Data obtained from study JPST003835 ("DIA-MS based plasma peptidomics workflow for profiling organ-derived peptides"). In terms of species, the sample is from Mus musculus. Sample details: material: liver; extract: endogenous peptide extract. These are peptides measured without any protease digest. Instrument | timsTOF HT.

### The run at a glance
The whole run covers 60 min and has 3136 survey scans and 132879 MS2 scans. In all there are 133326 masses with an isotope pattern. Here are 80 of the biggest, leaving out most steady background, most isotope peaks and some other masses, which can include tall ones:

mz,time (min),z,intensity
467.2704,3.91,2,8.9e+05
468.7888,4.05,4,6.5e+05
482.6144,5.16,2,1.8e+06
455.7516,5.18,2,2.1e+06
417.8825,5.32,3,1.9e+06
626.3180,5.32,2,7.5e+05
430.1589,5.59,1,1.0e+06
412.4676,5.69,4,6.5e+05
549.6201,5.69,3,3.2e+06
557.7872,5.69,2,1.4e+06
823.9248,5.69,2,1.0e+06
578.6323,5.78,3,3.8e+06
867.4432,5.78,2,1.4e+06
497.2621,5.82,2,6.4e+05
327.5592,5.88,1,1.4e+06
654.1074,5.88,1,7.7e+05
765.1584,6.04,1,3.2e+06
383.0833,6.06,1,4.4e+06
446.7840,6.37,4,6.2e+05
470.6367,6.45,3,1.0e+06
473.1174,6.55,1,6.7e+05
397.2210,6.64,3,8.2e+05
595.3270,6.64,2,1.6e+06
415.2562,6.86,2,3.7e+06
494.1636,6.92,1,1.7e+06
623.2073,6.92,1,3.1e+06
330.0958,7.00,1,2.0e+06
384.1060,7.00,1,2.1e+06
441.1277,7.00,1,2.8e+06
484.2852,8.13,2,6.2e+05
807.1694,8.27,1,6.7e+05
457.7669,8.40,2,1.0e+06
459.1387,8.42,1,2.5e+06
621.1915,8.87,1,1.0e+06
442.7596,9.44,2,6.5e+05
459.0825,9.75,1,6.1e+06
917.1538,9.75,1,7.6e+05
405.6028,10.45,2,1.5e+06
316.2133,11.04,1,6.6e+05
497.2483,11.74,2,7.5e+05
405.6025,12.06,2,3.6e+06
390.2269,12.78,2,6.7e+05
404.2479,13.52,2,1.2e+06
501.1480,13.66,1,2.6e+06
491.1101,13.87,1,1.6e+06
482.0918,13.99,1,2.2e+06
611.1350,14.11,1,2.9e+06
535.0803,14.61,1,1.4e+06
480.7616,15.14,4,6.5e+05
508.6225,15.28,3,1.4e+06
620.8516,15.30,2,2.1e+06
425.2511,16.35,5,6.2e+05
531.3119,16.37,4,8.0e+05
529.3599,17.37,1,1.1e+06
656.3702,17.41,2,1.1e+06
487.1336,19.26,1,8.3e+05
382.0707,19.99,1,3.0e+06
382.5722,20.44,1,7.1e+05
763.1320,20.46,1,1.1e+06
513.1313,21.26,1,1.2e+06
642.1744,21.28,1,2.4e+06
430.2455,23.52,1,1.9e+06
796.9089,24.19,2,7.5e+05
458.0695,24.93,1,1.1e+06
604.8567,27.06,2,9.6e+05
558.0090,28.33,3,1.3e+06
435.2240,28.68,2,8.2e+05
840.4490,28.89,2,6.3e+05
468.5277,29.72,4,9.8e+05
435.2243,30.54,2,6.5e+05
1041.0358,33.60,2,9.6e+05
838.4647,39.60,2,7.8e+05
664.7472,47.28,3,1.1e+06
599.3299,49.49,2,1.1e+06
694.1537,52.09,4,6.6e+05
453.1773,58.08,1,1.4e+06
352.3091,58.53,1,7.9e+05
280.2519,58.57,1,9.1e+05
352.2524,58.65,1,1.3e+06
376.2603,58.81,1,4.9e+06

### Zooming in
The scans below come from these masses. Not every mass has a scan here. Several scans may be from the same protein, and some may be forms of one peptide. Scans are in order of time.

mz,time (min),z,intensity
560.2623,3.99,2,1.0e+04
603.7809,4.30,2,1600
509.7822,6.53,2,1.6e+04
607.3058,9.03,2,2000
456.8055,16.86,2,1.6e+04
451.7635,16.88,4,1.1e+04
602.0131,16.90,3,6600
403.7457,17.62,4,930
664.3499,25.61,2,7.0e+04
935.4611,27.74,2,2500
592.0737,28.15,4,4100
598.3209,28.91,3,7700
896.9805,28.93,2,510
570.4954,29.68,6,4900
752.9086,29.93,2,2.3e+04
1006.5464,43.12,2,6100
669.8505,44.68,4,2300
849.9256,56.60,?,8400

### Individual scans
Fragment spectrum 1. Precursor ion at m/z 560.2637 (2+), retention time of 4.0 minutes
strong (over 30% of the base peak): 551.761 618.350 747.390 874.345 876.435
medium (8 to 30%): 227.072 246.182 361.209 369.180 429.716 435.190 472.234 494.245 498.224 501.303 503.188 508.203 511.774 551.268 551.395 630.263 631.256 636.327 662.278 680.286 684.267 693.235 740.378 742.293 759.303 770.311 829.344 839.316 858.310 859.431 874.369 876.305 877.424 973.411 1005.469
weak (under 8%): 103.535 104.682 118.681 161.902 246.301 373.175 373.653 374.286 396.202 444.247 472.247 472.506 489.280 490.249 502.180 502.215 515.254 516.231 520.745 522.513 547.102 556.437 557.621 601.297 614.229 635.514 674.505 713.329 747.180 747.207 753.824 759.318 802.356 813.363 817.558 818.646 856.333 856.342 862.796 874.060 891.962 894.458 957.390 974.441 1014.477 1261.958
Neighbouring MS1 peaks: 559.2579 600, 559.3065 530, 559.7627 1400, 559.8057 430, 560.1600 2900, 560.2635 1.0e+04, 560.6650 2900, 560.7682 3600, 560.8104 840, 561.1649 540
Best hit: DQEEKEDVK, probability 99%
Source protein: ATP synthase peripheral stalk subunit d, mitochondrial (Atp5pd, Q9DCX2)
Marked peaks: 246.182 = y2, 361.209 = y3, 490.249 = y4, 618.350 = y5, 747.390 = y6, 876.435 = y7, 502.180 = b4, 759.318 = b6, 874.345 = b7, 973.411 = b8, 429.716 = y7-H2O^2+, 742.293 = b6-NH3, 856.333 = b7-H2O, 373.175 = int. KED, 502.215 = int. EKED, 516.231 = int. EEKE

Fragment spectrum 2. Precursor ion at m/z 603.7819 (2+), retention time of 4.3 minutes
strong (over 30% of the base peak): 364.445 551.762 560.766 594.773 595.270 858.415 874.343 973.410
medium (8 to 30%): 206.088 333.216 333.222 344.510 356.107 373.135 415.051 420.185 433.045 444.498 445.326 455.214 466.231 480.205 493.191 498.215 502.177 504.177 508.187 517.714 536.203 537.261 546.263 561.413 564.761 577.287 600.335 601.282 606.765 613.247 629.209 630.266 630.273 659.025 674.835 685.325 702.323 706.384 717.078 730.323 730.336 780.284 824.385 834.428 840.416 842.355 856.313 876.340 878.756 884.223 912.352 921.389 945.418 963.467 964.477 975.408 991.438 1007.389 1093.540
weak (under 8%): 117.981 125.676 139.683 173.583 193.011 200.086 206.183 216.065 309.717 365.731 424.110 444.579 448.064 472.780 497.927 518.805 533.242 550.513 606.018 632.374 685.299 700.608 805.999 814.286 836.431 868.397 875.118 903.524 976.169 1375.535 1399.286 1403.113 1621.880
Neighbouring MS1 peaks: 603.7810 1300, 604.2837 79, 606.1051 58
Relative to scan 1, this peptide measures about 87.04 Da heavier. The peaks in common include that scan's b4, b7 and b8. Moved by the same mass: scan 1's y2 to 333.216 (y3 here), y4 to 577.287 (y5 here), y6 to 834.428 (y7 here), y7 to 963.467 (y8 here).
Best hit: DQEEKEDVKS, probability 99%
Source protein: ATP synthase peripheral stalk subunit d, mitochondrial (Atp5pd, Q9DCX2)
Marked peaks: 333.216 = y3, 577.287 = y5, 834.428 = y7, 963.467 = y8, 546.263 = y9^2+, 373.135 = b3, 502.177 = b4, 630.273 = b5, 874.343 = b7, 973.410 = b8, 537.261 = y9-H2O^2+, 356.107 = b3-NH3, 613.247 = b5-NH3, 945.418 = a8, 594.773 = p-H2O^2+, 595.270 = p-NH3^2+

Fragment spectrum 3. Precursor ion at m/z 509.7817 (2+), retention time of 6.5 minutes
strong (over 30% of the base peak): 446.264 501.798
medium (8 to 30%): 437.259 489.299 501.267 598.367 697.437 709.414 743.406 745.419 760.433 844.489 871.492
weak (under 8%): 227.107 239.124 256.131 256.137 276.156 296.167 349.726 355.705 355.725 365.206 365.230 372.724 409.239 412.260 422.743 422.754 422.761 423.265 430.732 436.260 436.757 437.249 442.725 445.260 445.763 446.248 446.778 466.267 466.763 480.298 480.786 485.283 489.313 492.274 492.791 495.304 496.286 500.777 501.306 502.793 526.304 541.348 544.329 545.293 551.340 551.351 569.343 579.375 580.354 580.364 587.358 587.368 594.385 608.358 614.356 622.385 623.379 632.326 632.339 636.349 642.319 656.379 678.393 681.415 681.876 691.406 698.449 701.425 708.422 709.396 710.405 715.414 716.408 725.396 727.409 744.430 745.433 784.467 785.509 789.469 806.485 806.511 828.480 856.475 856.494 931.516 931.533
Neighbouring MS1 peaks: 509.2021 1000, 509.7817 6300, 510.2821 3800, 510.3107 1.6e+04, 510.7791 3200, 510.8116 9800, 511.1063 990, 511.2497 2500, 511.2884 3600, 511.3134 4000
Best hit: SSVLRAEKE, probability 99%
Source protein: Aromatic-L-amino-acid decarboxylase (Ddc, O88533)
Marked peaks: 276.156 = y2, 632.339 = y5, 745.419 = y6, 844.489 = y7, 422.743 = y7^2+, 931.516 = y8, 466.267 = y8^2+, 614.356 = b6, 743.406 = b7, 871.492 = b8, 436.260 = b8^2+, 727.409 = y6-H2O, 256.131 = b3-H2O, 526.304 = b5-NH3, 725.396 = b7-H2O, 715.414 = a7, 500.777 = p-H2O^2+, 501.267 = p-NH3^2+, 485.283 = int. RAEK

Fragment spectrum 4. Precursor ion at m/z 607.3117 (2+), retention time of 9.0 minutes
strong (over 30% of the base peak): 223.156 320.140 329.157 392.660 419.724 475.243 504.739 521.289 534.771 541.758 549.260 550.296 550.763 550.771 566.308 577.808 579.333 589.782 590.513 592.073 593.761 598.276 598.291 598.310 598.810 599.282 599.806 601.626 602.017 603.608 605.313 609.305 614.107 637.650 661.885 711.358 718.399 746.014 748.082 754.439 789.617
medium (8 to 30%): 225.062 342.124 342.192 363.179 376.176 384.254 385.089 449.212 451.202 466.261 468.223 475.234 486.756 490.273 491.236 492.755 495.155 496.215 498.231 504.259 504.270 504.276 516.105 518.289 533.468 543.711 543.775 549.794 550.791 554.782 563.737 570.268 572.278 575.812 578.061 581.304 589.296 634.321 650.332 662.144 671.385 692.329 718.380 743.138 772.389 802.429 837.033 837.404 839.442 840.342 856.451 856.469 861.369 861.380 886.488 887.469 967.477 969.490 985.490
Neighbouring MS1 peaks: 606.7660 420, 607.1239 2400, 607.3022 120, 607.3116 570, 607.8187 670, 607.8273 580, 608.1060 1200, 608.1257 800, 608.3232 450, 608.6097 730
Best hit: DKDHLTKEDL, probability 99%
Source protein: Protein S100-A10 (S100a10, P08207)
Marked peaks: 376.176 = y3, 504.270 = y4, 605.313 = y5, 718.399 = y6, 549.794 = y9^2+, 496.215 = b4, 609.305 = b5, 419.724 = b7^2+, 967.477 = b8, 541.758 = b9^2+, 342.124 = b3-NH3, 692.329 = b6-H2O, 475.243 = b8-H2O^2+, 468.223 = a4, 581.304 = a5, 598.310 = p-H2O^2+, 598.810 = p-H2O^2+ isotope

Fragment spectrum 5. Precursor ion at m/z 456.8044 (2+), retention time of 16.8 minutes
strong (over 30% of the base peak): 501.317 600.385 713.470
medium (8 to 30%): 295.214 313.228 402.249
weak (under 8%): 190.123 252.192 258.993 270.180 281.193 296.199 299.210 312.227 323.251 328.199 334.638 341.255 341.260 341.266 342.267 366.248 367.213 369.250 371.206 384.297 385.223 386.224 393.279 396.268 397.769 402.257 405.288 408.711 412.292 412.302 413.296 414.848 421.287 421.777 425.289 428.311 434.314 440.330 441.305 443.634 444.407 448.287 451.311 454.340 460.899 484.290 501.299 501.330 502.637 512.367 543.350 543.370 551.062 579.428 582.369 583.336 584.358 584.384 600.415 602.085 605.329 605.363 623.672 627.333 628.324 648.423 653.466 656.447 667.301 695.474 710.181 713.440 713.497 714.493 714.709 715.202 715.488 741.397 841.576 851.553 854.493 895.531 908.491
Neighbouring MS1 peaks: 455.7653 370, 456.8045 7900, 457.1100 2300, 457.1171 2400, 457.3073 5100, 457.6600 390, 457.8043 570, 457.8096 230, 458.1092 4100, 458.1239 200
Best hit: AKLVVGLRG, probability 99%
Source protein: Serine beta-lactamase-like protein LACTB, mitochondrial (Lactb, Q9EP89)
Marked peaks: 402.249 = y4, 501.317 = y5, 600.385 = y6, 713.470 = y7, 841.576 = y8, 421.287 = y8^2+, 313.228 = b3, 412.292 = b4, 328.199 = y3-NH3, 385.223 = y4-NH3, 484.290 = y5-NH3, 295.214 = b3-H2O, 296.199 = b3-NH3, 384.297 = a4, 448.287 = p-NH3^2+, 341.255 = int. KLV, 369.250 = int. LVVG

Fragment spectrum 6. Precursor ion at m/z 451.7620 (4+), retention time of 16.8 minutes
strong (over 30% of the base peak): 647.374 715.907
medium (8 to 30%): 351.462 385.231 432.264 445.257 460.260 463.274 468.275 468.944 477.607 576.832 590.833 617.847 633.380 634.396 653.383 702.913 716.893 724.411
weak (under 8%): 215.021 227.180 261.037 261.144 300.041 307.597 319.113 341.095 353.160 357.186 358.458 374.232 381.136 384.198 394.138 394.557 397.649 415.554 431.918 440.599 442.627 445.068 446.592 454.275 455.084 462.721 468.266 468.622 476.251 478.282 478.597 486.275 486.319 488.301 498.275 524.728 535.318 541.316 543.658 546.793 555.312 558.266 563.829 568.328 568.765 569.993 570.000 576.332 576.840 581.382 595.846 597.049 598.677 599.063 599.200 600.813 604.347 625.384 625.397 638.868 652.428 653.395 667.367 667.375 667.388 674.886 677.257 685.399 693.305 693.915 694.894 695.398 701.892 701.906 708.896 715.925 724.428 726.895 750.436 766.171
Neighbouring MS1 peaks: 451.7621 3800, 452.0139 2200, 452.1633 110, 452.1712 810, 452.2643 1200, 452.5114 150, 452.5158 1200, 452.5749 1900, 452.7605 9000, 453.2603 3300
Best hit: PVRKQDTQRALHLLE, probability 90%
Source protein: Disks large homolog 1 (Dlg1, Q811D0)
Marked peaks: 261.144 = y2, 374.232 = y3, 695.398 = y6, 724.411 = b6, 555.312 = b9^2+, 590.833 = b10^2+, 647.374 = b11^2+, 431.918 = b11^3+, 715.907 = b12^2+, 477.607 = b12^3+, 546.793 = b9-NH3^2+, 638.868 = b11-NH3^2+

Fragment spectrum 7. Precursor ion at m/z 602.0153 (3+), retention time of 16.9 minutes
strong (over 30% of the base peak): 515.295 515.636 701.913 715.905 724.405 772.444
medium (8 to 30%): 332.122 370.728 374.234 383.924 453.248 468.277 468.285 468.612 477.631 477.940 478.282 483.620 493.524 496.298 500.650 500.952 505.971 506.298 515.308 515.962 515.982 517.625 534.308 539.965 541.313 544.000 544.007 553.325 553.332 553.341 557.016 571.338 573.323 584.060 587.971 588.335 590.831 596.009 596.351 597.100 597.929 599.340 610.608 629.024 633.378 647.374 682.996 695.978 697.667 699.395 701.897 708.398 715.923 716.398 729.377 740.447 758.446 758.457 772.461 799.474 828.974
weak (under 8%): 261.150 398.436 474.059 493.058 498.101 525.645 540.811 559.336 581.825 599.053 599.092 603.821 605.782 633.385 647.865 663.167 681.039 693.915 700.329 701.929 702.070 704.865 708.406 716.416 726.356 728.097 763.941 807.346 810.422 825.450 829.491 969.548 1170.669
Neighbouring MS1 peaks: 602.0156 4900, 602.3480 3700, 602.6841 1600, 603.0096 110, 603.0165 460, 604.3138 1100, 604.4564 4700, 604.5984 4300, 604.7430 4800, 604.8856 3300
The same neutral mass as scan 6, in a different charge state and at about the same time. Shared peaks include scan 6's b6, b10^2+, b11^2+, b12^2+ and y3.
Best hit: PVRKQDTQRALHLLE, probability 99%
Source protein: Disks large homolog 1 (Dlg1, Q811D0)
Marked peaks: 374.234 = y3, 540.811 = y9^2+, 724.405 = b6, 825.450 = b7, 590.831 = b10^2+, 647.374 = b11^2+, 715.905 = b12^2+, 772.444 = b13^2+, 828.974 = b14^2+, 581.825 = b10-H2O^2+, 763.941 = b13-NH3^2+, 596.009 = p-H2O^3+, 541.313 = y9^2+ isotope

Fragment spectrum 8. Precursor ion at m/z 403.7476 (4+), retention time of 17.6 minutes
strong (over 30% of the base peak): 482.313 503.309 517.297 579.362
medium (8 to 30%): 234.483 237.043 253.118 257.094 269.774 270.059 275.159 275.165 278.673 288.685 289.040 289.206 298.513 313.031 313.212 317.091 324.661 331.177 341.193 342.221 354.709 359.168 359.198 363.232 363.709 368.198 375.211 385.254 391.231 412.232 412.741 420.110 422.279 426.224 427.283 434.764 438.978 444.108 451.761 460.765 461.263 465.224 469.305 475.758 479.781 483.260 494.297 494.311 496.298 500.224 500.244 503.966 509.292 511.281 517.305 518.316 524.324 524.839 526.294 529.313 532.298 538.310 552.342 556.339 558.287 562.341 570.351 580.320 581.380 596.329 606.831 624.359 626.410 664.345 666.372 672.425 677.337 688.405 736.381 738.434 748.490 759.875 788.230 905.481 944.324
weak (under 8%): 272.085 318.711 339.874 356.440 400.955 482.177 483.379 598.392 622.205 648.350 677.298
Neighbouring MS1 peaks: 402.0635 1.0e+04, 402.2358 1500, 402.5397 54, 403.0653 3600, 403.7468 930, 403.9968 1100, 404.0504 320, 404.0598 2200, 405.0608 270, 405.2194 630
Best hit: RRERGAPPLPPIPR, probability 99%
Source protein: WAS/WASL-interacting protein family member 1 (Wipf1, Q8K1I7)
Marked peaks: 385.254 = y3, 482.313 = y4, 579.362 = y5, 313.212 = b2, 363.709 = b6^2+, 412.232 = b7^2+, 275.159 = b7^3+, 460.765 = b8^2+, 517.305 = b9^2+, 562.341 = y5-NH3, 354.709 = b6-H2O^2+, 451.761 = b8-H2O^2+, 461.263 = b8^2+ isotope

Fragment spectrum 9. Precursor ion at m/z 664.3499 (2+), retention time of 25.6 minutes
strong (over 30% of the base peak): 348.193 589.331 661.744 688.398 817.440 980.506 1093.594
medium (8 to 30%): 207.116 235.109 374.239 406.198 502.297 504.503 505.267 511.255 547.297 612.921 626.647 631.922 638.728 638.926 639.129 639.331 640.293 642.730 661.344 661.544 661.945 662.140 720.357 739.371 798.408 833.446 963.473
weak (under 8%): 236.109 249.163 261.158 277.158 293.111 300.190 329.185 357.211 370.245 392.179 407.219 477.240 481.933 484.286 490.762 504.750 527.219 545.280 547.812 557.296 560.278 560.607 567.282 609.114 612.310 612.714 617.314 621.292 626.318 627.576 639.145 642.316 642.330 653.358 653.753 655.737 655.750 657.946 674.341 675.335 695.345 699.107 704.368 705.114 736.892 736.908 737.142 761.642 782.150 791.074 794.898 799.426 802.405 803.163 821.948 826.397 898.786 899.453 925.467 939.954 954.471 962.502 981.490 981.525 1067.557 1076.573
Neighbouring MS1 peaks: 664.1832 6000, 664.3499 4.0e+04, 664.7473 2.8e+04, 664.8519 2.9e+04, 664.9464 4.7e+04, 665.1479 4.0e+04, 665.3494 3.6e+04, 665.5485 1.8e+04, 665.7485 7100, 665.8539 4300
Best hit: AYLYEVSQLKN, probability 99%
Source protein: Cytosolic non-specific dipeptidase (Cndp2, Q9D1A2)
Marked peaks: 261.158 = y2, 374.239 = y3, 502.297 = y4, 589.331 = y5, 688.398 = y6, 817.440 = y7, 980.506 = y8, 490.762 = y8^2+, 1093.594 = y9, 547.297 = y9^2+, 235.109 = b2, 348.193 = b3, 511.255 = b4, 640.293 = b5, 739.371 = b6, 826.397 = b7, 954.471 = b8, 1067.557 = b9, 357.211 = y3-NH3, 484.286 = y4-H2O, 799.426 = y7-H2O, 962.502 = y8-H2O, 963.473 = y8-NH3, 1076.573 = y9-NH3, 207.116 = a2, 798.408 = a7, 329.185 = int. SQL, 370.245 = int. QLK, 392.179 = int. YEV, 406.198 = int. LYE, 505.267 = int. LYEV

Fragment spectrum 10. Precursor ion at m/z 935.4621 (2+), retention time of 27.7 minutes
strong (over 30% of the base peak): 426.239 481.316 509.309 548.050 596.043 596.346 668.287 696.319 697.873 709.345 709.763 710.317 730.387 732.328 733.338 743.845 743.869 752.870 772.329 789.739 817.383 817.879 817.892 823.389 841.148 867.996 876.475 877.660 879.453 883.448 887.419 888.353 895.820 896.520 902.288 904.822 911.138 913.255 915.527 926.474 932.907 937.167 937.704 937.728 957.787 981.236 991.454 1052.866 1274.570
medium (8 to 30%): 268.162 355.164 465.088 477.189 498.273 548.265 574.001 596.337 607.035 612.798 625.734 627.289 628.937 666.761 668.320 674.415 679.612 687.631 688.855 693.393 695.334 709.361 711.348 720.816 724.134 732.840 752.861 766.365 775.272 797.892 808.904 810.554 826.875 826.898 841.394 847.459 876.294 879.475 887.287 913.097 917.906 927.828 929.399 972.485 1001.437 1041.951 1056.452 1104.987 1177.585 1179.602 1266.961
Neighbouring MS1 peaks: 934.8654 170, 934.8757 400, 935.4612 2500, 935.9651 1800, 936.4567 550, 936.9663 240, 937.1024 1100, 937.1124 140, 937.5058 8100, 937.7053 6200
Best hit: AVPIQSPADPEASGTTELS, probability 90%
Source protein: Serine beta-lactamase-like protein LACTB, mitochondrial (Lactb, Q9EP89)
Marked peaks: 991.454 = y10, 1274.570 = y13, 268.162 = b3, 509.309 = b5, 596.337 = b6, 693.393 = b7, 879.453 = b9

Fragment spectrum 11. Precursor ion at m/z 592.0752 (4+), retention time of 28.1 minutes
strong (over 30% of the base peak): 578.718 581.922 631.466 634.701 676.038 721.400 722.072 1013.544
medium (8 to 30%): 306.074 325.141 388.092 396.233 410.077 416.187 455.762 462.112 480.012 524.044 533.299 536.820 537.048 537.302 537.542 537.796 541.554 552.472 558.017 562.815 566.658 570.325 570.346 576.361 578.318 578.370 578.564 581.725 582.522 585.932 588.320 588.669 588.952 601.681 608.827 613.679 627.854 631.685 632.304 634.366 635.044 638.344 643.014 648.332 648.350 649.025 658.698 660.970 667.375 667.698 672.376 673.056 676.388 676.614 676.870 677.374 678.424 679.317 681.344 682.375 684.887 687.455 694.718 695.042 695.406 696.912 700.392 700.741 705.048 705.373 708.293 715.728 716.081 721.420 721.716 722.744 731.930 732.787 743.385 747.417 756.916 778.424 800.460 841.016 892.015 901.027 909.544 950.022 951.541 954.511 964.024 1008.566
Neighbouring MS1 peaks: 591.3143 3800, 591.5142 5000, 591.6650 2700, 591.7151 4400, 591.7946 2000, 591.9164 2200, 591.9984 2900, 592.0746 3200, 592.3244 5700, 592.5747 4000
Best hit: unknown

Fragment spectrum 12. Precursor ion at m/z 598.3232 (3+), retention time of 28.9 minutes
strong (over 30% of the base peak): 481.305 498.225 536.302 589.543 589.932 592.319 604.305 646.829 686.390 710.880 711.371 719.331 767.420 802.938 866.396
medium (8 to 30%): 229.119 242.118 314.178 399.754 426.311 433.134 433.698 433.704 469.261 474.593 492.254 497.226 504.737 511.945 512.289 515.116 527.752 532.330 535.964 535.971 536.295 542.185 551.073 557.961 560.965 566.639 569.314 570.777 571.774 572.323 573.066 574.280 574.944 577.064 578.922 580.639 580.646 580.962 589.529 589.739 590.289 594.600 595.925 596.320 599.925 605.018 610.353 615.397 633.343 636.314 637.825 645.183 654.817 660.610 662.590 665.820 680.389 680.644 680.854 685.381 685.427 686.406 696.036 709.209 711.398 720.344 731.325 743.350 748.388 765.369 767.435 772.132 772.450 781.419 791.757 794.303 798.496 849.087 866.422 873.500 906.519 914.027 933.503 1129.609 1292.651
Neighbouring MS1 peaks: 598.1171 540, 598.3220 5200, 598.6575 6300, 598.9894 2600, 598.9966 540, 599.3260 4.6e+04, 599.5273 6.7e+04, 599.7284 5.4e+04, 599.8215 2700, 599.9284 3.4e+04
Best hit: STALKIALEFDKDRAD, probability 99%
Source protein: Serine beta-lactamase-like protein LACTB, mitochondrial (Lactb, Q9EP89)
Marked peaks: 604.305 = y5, 719.331 = y6, 866.396 = y7, 433.704 = y7^2+, 498.225 = y8^2+, 590.289 = y10^2+, 1292.651 = y11, 646.829 = y11^2+, 710.880 = y12^2+, 767.420 = y13^2+, 511.945 = y13^3+, 802.938 = y14^2+, 569.314 = y15^3+, 685.427 = b7, 399.754 = b8^2+, 637.825 = y11-H2O^2+, 242.118 = b3-H2O, 592.319 = p-H2O^3+, 426.311 = int. ALKI

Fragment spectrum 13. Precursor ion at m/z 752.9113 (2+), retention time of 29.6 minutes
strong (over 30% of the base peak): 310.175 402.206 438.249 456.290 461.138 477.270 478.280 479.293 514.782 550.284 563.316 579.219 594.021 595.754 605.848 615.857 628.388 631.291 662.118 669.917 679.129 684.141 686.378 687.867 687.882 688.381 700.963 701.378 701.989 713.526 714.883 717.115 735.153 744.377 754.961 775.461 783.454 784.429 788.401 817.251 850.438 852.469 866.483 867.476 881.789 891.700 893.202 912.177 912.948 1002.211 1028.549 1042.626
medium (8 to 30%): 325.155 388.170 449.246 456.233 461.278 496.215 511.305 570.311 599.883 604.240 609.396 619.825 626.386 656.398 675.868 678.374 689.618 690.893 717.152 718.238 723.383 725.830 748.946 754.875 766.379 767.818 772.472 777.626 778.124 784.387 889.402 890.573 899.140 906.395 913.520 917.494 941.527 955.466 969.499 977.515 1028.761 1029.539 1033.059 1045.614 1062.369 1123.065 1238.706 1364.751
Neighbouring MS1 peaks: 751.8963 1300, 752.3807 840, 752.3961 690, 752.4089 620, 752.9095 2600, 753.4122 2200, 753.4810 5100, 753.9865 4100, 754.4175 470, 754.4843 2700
Best hit: RSVLQAQSASPIFT, probability 90%
Source protein: Pre-mRNA-splicing factor CWC22 homolog (Cwc22, Q8C5N3)
Marked peaks: 477.270 = y4, 850.438 = y8, 456.290 = b4, 783.454 = b7, 941.527 = b9, 1028.549 = b10, 514.782 = b10^2+, 563.316 = b11^2+, 1238.706 = b12, 852.469 = b8-H2O

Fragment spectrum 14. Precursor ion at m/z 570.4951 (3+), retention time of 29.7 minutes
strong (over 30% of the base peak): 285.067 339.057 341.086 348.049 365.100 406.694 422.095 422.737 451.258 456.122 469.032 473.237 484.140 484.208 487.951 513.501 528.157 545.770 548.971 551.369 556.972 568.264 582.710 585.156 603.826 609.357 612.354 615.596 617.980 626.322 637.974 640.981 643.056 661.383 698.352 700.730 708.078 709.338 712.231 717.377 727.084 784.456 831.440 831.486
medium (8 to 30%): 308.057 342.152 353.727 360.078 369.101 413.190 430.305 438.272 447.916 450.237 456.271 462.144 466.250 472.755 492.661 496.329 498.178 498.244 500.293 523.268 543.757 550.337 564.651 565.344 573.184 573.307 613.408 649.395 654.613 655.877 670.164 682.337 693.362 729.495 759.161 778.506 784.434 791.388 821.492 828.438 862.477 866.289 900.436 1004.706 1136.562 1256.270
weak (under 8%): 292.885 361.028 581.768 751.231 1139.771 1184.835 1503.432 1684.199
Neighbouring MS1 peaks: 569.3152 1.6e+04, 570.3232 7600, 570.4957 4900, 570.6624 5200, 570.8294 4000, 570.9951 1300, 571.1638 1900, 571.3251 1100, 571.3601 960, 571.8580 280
Best hit: CCCCYCRPCPCCSCY, probability 55% or other, probability 45%
Source protein: CIP7 (2010204K13Rik, Q9JM45), if the peptide is right
Marked peaks: 700.730 = y12^2+, 1503.432 = y13

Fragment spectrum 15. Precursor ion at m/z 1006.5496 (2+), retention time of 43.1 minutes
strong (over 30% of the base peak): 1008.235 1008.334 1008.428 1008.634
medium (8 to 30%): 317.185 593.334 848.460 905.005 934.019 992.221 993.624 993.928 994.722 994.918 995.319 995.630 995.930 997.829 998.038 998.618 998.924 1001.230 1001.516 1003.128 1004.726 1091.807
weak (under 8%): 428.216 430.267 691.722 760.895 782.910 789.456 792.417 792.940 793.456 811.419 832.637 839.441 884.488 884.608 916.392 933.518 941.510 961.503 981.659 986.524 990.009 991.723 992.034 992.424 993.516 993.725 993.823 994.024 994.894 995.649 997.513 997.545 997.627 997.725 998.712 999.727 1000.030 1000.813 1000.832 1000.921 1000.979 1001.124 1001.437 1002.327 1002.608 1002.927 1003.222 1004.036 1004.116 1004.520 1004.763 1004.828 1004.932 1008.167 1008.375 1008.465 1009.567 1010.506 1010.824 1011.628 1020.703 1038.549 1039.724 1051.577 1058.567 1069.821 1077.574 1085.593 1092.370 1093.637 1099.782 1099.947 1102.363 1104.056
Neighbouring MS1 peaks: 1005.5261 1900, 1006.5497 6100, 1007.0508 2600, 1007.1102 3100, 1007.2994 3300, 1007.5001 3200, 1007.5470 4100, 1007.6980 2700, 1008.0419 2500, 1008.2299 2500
Best hit: ALENPGTIRVGDPVYLLGQ, probability 90%
Source protein: Mitochondrial amidoxime-reducing component 1 (Mtarc1, Q9CW42)
Marked peaks: 317.185 = y3, 430.267 = y4, 593.334 = y5, 789.456 = y7, 961.503 = y9, 792.940 = y15^2+, 428.216 = b4, 848.460 = b16^2+, 905.005 = b17^2+, 933.518 = b18^2+, 782.910 = b15-H2O^2+, 997.545 = p-H2O^2+, 998.038 = p-NH3^2+

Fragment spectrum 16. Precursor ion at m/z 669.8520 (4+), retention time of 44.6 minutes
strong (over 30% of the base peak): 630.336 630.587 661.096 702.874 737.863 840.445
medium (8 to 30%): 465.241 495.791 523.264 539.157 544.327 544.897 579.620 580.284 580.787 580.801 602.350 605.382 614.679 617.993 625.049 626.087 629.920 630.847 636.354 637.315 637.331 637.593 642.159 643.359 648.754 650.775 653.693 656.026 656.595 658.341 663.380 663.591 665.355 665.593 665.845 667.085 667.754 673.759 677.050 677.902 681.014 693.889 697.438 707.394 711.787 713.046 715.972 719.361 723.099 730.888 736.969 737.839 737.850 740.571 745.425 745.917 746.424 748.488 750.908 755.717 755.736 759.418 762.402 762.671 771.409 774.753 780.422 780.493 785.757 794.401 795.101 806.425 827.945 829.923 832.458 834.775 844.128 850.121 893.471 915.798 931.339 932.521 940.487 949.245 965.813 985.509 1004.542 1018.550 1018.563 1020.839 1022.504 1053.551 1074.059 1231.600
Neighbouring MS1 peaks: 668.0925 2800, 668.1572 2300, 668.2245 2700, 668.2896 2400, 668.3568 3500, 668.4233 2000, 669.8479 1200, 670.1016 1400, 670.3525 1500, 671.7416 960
Best hit: SAHVQLAWEHISDLASSVLRAEKE, probability 90%
Source protein: Aromatic-L-amino-acid decarboxylase (Ddc, O88533)
Marked peaks: 745.425 = y6, 1018.550 = y9, 702.874 = y13^2+, 759.418 = y14^2+, 827.945 = y15^2+, 985.509 = y17^2+, 681.014 = y18^3+, 630.336 = y22^4+, 523.264 = b5, 636.354 = b6, 707.394 = b7, 893.471 = b8, 1022.504 = b9, 580.284 = b10^2+, 737.863 = b13^2+, 794.401 = b14^2+, 829.923 = b15^2+, 750.908 = y14-NH3^2+, 665.355 = p-H2O^4+, 665.593 = p-NH3^4+, 630.587 = y22^4+ isotope, 665.845 = p-NH3^4+ isotope

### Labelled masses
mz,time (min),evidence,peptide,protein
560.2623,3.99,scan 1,DQEEKEDVK,Atp5pd
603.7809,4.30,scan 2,DQEEKEDVKS,Atp5pd
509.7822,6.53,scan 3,SSVLRAEKE,Ddc
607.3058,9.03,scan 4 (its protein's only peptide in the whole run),DKDHLTKEDL,S100a10 (rests on one peptide)
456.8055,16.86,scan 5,AKLVVGLRG,Lactb
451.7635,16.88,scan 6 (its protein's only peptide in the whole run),PVRKQDTQRALHLLE,Dlg1 (rests on one peptide)
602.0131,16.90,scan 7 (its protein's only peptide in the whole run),PVRKQDTQRALHLLE,Dlg1 (rests on one peptide)
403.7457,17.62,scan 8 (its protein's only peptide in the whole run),RRERGAPPLPPIPR,Wipf1 (rests on one peptide)
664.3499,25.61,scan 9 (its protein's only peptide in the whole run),AYLYEVSQLKN,Cndp2 (rests on one peptide)
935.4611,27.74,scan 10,AVPIQSPADPEASGTTELS,Lactb
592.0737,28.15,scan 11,unlabelled,-
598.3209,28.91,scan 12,STALKIALEFDKDRAD,Lactb
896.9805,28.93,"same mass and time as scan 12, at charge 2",STALKIALEFDKDRAD,Lactb
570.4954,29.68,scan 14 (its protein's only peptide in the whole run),CCCCYCRPCPCCSCY (uncertain),"CIP7 (Q9JM45), if the peptide is right (rests on one peptide)"
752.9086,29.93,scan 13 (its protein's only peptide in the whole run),RSVLQAQSASPIFT,Cwc22 (rests on one peptide)
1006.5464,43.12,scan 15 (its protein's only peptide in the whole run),ALENPGTIRVGDPVYLLGQ,Mtarc1 (rests on one peptide)
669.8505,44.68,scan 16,SAHVQLAWEHISDLASSVLRAEKE,Ddc
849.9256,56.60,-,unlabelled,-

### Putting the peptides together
- Scans 1 and 2: 2 peptides of ATP synthase peripheral stalk subunit d, mitochondrial (Atp5pd, Q9DCX2). These scans cover residues 91-100 of its 161 residues.
- Scans 3 and 16: 2 peptides of Aromatic-L-amino-acid decarboxylase (Ddc, O88533). These scans cover residues 457-480 of its 480 residues.
- Scans 5, 10 and 12: 3 peptides of Serine beta-lactamase-like protein LACTB, mitochondrial (Lactb, Q9EP89). These scans cover residues 54-81 and 536-551 of its 551 residues.